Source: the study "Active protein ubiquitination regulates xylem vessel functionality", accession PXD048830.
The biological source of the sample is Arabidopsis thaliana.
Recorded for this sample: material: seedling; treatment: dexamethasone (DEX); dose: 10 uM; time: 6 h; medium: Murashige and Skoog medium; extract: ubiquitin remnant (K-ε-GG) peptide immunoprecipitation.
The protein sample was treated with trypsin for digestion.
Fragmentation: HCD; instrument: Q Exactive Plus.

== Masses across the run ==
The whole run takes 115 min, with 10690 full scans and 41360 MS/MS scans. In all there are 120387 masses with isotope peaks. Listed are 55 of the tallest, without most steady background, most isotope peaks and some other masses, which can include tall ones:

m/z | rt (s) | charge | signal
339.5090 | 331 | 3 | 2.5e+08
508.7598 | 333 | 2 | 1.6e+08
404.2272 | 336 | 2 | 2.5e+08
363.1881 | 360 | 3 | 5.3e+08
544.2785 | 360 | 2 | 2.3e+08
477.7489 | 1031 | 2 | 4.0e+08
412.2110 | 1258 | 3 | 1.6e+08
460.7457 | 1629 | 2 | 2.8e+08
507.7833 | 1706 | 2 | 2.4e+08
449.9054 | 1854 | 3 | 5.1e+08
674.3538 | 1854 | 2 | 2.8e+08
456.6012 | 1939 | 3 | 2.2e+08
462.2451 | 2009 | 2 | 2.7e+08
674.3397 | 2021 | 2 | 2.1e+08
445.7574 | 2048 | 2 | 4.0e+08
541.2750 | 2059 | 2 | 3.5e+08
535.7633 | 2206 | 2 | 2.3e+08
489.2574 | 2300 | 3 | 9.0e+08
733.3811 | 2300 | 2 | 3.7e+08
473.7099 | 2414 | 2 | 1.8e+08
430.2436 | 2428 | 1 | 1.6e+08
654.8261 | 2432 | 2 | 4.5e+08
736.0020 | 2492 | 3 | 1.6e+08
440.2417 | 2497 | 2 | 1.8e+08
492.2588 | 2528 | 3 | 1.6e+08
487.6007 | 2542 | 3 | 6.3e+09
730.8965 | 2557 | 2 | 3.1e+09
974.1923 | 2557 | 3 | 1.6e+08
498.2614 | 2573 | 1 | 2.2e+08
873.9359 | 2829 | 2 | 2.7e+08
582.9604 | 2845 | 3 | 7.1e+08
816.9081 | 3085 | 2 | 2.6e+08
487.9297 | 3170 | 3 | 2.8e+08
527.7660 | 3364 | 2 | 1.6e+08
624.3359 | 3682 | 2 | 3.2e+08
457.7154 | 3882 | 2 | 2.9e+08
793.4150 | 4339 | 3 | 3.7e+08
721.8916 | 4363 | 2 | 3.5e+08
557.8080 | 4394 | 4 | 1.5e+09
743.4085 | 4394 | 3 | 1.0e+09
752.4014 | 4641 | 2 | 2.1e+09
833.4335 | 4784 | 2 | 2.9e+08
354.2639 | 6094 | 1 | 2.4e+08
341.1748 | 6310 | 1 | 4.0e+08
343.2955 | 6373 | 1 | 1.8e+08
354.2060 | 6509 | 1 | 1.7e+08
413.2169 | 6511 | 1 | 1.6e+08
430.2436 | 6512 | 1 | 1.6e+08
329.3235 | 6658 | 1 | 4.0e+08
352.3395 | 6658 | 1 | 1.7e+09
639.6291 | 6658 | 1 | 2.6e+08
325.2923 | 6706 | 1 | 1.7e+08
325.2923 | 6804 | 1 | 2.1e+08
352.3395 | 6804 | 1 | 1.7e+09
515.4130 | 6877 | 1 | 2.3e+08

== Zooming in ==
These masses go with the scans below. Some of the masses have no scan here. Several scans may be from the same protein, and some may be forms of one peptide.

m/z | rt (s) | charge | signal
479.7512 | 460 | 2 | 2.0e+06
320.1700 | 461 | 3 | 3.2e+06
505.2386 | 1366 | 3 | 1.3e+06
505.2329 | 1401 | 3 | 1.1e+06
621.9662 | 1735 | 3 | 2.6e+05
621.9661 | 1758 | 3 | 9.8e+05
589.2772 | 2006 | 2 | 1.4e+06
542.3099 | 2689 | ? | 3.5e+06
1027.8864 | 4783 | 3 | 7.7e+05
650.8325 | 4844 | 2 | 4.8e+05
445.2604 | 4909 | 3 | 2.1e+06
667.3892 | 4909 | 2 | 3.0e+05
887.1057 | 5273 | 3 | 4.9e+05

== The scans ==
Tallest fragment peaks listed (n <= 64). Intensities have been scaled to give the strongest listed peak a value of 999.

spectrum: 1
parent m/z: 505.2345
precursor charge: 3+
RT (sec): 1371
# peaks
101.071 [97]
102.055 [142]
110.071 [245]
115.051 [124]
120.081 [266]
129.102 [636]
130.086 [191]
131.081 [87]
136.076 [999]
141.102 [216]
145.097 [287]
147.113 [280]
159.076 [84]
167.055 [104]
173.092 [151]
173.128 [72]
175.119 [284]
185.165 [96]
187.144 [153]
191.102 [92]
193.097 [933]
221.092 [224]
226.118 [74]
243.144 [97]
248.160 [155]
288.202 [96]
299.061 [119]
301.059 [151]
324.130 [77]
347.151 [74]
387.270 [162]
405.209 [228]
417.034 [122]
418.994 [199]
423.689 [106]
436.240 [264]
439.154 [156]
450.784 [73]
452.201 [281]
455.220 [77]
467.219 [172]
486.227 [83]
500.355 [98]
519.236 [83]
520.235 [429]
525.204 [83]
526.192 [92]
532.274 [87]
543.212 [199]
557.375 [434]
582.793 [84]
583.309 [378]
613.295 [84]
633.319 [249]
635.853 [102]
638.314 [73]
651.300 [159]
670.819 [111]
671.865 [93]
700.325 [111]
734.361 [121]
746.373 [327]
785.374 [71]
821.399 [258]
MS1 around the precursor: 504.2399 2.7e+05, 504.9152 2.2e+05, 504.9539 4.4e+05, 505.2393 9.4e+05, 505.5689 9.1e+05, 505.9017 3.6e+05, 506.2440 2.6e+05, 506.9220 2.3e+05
Top hit: [Acetyl]-SGHDSK[GG]YFSTTK (confident)
Fragment annotation: 102.055 = a1; 110.071 = immonium H; 120.081 = immonium F; 129.102 = y1-H2O; 130.086 = y1-NH3; 136.076 = immonium Y; 147.113 = y1; 159.076 = a2; 248.160 = y2; 324.130 = b3; 436.240 = y4; 439.154 = b4; 526.192 = b5; 583.309 = y5; 746.373 = y6

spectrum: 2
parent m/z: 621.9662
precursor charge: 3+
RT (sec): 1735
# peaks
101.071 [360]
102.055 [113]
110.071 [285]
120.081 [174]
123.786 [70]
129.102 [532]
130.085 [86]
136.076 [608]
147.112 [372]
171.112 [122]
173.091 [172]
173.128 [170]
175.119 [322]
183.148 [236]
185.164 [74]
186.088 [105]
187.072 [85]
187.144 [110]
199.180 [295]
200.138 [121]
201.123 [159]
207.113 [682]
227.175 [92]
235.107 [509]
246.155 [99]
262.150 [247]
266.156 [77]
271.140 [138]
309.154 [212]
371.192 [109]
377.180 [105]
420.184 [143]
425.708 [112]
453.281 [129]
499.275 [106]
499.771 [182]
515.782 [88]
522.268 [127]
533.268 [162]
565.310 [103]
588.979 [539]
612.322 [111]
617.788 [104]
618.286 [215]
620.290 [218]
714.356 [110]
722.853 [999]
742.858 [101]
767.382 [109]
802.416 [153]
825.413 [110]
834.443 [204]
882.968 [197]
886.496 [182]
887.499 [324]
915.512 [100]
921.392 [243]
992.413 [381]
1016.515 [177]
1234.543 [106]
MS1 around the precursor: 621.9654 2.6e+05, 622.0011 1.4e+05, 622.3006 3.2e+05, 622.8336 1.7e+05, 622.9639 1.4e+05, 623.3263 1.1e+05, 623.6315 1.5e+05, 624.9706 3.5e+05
Top hit: AYGQPIK[GG]AGDESGVDSR (confident)
Fragment annotation: 101.071 = immonium Q; 102.055 = immonium E; 136.076 = immonium Y; 175.119 = y1; 207.113 = a2; 235.107 = b2; 262.150 = y2; 377.180 = y3; 420.184 = b4; 453.281 = internal PIK[GG]; 533.268 = y5; 612.322 = b6-H2O; 617.788 = y11++; 620.290 = y6; 714.356 = y13-NH3++; 722.853 = y13++; 921.392 = y9; 992.413 = y10; 1234.543 = y11

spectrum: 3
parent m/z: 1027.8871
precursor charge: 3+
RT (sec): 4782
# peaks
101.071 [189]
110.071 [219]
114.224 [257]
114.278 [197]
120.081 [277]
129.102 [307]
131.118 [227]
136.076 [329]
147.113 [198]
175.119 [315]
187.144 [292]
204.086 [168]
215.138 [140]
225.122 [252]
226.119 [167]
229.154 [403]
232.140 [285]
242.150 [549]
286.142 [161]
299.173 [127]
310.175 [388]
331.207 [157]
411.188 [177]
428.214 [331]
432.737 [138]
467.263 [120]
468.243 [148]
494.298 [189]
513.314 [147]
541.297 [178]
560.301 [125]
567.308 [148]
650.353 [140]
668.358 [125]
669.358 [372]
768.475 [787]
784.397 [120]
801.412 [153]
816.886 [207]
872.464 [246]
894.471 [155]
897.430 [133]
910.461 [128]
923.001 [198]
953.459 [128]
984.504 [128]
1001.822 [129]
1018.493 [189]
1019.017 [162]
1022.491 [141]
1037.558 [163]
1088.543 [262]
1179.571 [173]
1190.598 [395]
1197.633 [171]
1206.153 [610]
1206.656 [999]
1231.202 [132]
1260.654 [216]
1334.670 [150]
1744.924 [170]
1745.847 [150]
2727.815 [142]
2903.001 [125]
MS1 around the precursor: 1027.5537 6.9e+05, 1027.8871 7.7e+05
Top hit: LQGEIQPQLEVTPITK[GG]YGSDPQLVVGR with an M+2 precursor (confident)
Fragment annotation: 101.071 = immonium Q; 136.076 = immonium Y; 175.119 = y1; 225.122 = b2-NH3; 232.140 = y2; 242.150 = b2; 299.173 = b3; 331.207 = y3; 411.188 = b4-NH3; 428.214 = b4; 467.263 = internal IQPQ; 468.243 = internal EIQP; 541.297 = b5; 668.358 = internal PQLEVT; 669.358 = b6; 768.475 = y7; 872.464 = y15++; 894.471 = b8; 923.001 = y16++; 1190.598 = y11; 1197.633 = y21-NH3++; 1206.153 = y21++; 1206.656 = y21++ iso1; 1260.654 = b22-NH3++

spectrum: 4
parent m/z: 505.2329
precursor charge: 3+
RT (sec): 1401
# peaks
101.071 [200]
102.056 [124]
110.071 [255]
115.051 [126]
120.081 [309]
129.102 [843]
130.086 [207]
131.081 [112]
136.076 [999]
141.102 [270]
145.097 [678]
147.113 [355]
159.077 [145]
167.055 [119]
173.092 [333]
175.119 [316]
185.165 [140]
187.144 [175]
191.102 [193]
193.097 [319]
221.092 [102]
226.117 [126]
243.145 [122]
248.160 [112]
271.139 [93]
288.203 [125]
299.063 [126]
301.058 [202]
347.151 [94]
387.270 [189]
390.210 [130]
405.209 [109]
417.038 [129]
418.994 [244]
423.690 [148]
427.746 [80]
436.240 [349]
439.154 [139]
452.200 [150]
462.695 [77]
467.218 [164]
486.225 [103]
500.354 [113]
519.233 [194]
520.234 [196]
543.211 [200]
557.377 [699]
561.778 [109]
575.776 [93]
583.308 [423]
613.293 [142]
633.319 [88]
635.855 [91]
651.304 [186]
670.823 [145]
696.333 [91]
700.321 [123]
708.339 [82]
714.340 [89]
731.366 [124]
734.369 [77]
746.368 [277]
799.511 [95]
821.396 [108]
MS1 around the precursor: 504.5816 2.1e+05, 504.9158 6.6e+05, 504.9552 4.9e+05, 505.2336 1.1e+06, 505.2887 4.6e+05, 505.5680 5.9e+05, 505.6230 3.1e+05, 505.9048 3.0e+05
Same precursor as scan 1. The peaks in common include that scan's b4, y1, y2, y4, y5 and y6.
Top hit: [Acetyl]-SGHDSK[GG]YFSTTK (fairly confident)
Fragment annotation: 102.056 = a1; 110.071 = immonium H; 120.081 = immonium F; 129.102 = y1-H2O; 130.086 = y1-NH3; 136.076 = immonium Y; 147.113 = y1; 159.077 = a2; 248.160 = y2; 436.240 = y4; 439.154 = b4; 583.308 = y5; 746.368 = y6

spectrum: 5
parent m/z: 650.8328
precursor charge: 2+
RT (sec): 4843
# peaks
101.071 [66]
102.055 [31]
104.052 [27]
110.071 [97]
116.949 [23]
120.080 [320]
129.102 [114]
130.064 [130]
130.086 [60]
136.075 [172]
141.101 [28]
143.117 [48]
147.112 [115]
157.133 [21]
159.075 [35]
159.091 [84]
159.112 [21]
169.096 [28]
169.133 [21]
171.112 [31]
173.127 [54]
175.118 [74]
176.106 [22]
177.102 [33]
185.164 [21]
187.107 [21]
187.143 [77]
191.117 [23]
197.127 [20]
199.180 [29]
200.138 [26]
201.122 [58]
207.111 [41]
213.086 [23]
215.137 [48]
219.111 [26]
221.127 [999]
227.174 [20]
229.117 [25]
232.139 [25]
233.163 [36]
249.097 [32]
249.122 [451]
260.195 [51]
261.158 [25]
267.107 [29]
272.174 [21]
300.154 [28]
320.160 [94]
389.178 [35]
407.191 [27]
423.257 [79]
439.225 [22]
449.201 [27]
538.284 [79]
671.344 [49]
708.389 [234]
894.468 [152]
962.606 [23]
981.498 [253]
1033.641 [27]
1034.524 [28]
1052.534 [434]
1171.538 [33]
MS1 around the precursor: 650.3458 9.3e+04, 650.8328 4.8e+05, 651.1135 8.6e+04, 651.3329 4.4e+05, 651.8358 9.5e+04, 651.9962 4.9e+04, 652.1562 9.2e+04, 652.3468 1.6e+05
Top hit: TFASWGIDYLK (confident)
Fragment annotation: 120.080 = immonium F; 129.102 = y1-H2O; 130.086 = y1-NH3; 136.075 = immonium Y; 143.117 = internal GI-CO; 147.112 = y1; 159.075 = internal AS; 159.091 = immonium W; 171.112 = internal GI; 191.117 = internal FA-CO; 201.122 = internal ID-CO; 219.111 = internal FA; 221.127 = a2; 229.117 = internal ID; 249.122 = b2; 260.195 = y2; 320.160 = b3; 389.178 = b4-H2O; 407.191 = b4; 423.257 = y3; 439.225 = y7-NH3++; 449.201 = internal GIDY; 538.284 = y4; 708.389 = y6; 894.468 = y7; 981.498 = y8; 1034.524 = y9-H2O; 1052.534 = y9

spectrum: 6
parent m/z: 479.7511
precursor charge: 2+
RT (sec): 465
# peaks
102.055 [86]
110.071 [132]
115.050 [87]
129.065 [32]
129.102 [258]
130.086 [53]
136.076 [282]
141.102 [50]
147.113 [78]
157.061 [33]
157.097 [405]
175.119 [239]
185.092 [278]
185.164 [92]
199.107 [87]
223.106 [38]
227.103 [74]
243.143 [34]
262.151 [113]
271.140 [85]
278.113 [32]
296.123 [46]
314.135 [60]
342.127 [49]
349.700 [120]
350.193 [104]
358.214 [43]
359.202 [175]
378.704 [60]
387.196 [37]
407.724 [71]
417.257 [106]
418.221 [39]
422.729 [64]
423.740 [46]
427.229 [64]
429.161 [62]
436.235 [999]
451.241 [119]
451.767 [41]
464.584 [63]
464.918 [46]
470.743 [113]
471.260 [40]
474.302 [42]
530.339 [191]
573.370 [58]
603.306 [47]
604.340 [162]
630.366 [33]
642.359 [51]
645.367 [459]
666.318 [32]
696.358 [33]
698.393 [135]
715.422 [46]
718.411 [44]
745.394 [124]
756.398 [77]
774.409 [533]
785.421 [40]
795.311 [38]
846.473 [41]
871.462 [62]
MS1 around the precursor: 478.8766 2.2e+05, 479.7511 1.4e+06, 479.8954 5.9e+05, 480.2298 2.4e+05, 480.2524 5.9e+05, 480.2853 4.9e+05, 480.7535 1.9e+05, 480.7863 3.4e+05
Top hit: SPEDLK[GG]R (confident)
Fragment annotation: 102.055 = immonium E; 157.097 = a2; 175.119 = y1; 185.092 = b2; 199.107 = internal PE-CO; 227.103 = internal PE; 296.123 = b3-H2O; 314.135 = b3; 342.127 = internal PED; 378.704 = y5-H2O++; 417.257 = y2; 427.229 = y6-H2O++; 429.161 = b4; 436.235 = y6++; 470.743 = precursor-H2O++; 530.339 = y3; 645.367 = y4; 756.398 = y5-H2O; 774.409 = y5; 871.462 = y6

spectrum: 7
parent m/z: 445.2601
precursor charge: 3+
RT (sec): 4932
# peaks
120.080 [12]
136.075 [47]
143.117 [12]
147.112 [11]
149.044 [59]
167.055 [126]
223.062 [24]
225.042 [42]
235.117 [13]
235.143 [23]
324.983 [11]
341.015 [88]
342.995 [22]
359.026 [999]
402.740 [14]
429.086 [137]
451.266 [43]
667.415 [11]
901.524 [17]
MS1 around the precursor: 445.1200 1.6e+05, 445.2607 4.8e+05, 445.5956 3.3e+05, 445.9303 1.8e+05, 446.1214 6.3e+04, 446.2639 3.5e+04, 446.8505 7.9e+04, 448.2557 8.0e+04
Top hit: VYGLPHFILFK (fairly confident)
Fragment annotation: 120.080 = immonium F; 136.075 = immonium Y; 147.112 = y1; 235.143 = a2; 402.740 = y6++; 451.266 = y7++; 667.415 = y5; 901.524 = y7

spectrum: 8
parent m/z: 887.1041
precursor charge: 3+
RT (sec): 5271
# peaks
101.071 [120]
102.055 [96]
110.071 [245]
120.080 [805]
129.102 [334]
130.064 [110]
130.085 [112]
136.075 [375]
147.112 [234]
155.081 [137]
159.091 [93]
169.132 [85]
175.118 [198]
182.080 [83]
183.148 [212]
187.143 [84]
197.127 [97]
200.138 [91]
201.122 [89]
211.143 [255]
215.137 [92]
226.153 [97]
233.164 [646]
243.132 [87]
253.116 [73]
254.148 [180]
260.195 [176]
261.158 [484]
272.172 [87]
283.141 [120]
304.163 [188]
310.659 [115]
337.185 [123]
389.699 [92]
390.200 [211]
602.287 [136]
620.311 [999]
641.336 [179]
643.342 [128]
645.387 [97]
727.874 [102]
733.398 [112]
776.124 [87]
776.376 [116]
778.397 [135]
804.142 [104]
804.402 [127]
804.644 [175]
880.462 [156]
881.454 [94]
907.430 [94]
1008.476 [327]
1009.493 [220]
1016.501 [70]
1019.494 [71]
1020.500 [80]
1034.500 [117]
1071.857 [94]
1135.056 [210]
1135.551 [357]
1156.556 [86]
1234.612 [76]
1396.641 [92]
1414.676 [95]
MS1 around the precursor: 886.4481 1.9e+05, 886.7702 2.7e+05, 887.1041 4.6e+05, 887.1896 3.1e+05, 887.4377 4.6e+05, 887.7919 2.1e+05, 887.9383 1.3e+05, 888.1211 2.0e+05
Top hit: FLEPGVPDFK[GG]GSNFEFIPFGSGR with an M+1 precursor (fairly confident)
Fragment annotation: 102.055 = immonium E; 120.080 = immonium F; 155.081 = internal PG; 169.132 = internal VP-CO; 175.118 = y1; 183.148 = internal IP-CO; 197.127 = internal VP; 211.143 = internal IP; 215.137 = internal LE-CO; 233.164 = a2; 243.132 = internal LE; 254.148 = internal PGV; 261.158 = b2; 310.659 = y6++; 390.200 = b3; 602.287 = internal PDFK[GG]; 620.311 = y6; 643.342 = b6; 733.398 = y7; 880.462 = y8; 1008.476 = y17++; 1009.493 = y9; 1135.056 = y20++; 1135.551 = y20++ iso1; 1414.676 = y13

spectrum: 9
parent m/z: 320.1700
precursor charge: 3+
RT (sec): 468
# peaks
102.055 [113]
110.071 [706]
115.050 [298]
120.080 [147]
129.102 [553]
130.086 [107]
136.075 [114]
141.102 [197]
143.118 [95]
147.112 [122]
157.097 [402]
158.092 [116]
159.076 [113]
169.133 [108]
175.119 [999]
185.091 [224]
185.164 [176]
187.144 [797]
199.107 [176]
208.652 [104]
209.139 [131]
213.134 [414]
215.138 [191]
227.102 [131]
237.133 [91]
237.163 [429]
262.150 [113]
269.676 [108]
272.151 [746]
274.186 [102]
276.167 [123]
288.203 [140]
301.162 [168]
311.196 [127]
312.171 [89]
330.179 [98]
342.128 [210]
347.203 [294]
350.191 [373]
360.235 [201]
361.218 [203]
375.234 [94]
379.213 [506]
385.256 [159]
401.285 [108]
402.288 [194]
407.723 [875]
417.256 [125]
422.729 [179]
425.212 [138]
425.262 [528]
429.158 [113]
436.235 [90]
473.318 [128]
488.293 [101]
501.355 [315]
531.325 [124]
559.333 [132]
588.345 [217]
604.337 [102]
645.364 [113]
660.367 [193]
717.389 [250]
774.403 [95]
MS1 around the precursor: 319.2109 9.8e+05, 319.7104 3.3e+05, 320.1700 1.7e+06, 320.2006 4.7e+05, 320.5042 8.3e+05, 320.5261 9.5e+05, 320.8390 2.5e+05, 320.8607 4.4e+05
The same neutral mass as scan 6, at another charge and at about the same time. The peaks in common include that scan's b2, b4, y1, y2, y4, y5 and y6++.
Top hit: SPEDLK[GG]R (confident)
Fragment annotation: 102.055 = immonium E; 157.097 = a2; 158.092 = y1-NH3; 175.119 = y1; 185.091 = b2; 417.256 = y2; 429.158 = b4; 436.235 = y6++; 645.364 = y4; 774.403 = y5

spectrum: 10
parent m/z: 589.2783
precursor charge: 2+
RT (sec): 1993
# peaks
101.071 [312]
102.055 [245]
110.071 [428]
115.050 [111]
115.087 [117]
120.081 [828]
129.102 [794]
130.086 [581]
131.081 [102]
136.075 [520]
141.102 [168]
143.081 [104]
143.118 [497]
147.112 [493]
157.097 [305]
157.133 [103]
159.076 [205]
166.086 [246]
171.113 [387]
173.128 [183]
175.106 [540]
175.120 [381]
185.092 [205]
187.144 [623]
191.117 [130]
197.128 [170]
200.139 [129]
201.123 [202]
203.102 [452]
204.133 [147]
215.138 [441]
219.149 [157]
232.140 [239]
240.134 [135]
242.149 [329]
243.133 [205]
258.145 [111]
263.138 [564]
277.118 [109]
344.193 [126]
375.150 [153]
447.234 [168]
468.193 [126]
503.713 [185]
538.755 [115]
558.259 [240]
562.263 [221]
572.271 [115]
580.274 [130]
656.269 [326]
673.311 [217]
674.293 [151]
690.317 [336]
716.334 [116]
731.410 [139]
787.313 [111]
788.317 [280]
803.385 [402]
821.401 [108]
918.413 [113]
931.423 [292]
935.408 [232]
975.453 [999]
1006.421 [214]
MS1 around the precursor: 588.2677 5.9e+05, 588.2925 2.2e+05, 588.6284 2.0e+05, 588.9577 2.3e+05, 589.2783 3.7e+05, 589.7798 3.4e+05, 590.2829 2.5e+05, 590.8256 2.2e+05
Top hit: TTGDIQDNWK (confident)
Fragment annotation: 101.071 = immonium Q; 129.102 = y1-H2O; 130.086 = y1-NH3; 147.112 = y1; 175.106 = a2; 185.092 = b2-H2O; 203.102 = b2; 375.150 = b4; 447.234 = y3; 538.755 = y9++; 562.263 = y4; 580.274 = precursor-H2O++; 690.317 = y5; 975.453 = y8

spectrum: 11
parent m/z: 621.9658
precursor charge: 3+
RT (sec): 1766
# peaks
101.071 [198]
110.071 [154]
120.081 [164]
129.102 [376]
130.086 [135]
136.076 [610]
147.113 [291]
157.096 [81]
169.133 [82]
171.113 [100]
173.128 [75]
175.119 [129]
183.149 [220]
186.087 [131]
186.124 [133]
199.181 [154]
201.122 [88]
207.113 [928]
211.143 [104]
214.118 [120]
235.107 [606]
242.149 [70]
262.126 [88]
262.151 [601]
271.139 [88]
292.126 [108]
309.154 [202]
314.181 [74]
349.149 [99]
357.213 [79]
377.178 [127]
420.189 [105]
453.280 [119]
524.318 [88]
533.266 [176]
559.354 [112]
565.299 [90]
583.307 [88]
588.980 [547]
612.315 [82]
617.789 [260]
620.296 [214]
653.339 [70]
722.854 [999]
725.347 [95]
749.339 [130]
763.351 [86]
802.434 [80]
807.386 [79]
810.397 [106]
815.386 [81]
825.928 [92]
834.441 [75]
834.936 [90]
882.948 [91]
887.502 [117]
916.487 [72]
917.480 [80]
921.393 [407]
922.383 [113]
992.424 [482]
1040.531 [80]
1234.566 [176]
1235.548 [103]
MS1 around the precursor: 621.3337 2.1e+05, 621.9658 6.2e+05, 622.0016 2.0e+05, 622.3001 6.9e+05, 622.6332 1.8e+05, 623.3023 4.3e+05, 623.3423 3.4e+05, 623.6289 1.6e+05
Same precursor as scan 2. Recurring here: scan 2's y3, y5, y6, y9, y10, y11, y11++ and y13++.
Top hit: AYGQPIK[GG]AGDESGVDSR (confident)
Fragment annotation: 101.071 = immonium Q; 129.102 = internal GV-CO; 136.076 = immonium Y; 157.096 = internal GV; 175.119 = y1; 183.149 = internal PI-CO; 186.087 = internal GQ; 207.113 = a2; 211.143 = internal PI; 235.107 = b2; 262.151 = y2; 292.126 = b3; 314.181 = internal K[GG]A; 349.149 = internal YGQ; 377.178 = y3; 420.189 = b4; 453.280 = internal PIK[GG]; 524.318 = internal PIK[GG]A; 533.266 = y5; 612.315 = b6-H2O; 617.789 = y11++; 620.296 = y6; 722.854 = y13++; 749.339 = y7; 815.386 = y15++; 921.393 = y9; 992.424 = y10; 1234.566 = y11

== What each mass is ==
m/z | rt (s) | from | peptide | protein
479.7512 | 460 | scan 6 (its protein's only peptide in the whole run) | SPEDLK[GG]R | CYP84A1 (or a close relative) (rests on one peptide)
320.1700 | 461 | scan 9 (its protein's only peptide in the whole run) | SPEDLK[GG]R | CYP84A1 (or a close relative) (rests on one peptide)
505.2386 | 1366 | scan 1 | [Acetyl]-SGHDSK[GG]YFSTTK | BETAB-AD (or a close relative)
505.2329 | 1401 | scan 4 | [Acetyl]-SGHDSK[GG]YFSTTK | BETAB-AD (or a close relative)
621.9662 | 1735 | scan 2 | AYGQPIK[GG]AGDESGVDSR | VCS
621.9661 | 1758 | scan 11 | AYGQPIK[GG]AGDESGVDSR | VCS
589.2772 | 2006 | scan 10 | TTGDIQDNWK | AGAL2
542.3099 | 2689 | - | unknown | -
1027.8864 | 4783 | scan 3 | LQGEIQPQLEVTPITK[GG]YGSDPQLVVGR with an M+2 precursor | VCS
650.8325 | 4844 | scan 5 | TFASWGIDYLK | AGAL2
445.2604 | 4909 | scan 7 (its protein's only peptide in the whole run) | VYGLPHFILFK | ATHX (rests on one peptide)
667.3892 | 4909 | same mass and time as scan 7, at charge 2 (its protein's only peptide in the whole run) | VYGLPHFILFK | ATHX (rests on one peptide)
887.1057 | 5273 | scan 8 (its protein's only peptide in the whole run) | FLEPGVPDFK[GG]GSNFEFIPFGSGR with an M+1 precursor | CYP84A1 (rests on one peptide)

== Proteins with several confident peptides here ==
- Scans 2, 3 and 11: 2 peptides of Enhancer of mRNA-decapping protein 4 (VCS, Q9LTT8). These scans cover residues 176-202 and 852-868 of its 1344 residues.
- Scans 5 and 10: 2 peptides of Alpha-galactosidase 2 (AGAL2, Q8RX86). These scans cover residues 149-159 and 213-222 of its 396 residues.
- Scans 6, 8 and 9: 2 peptides of Cytochrome P450 84A1 (CYP84A1, Q42600). These scans cover residues 338-344 and 433-455 of its 520 residues. 1 of the peptides could also come from a close relative.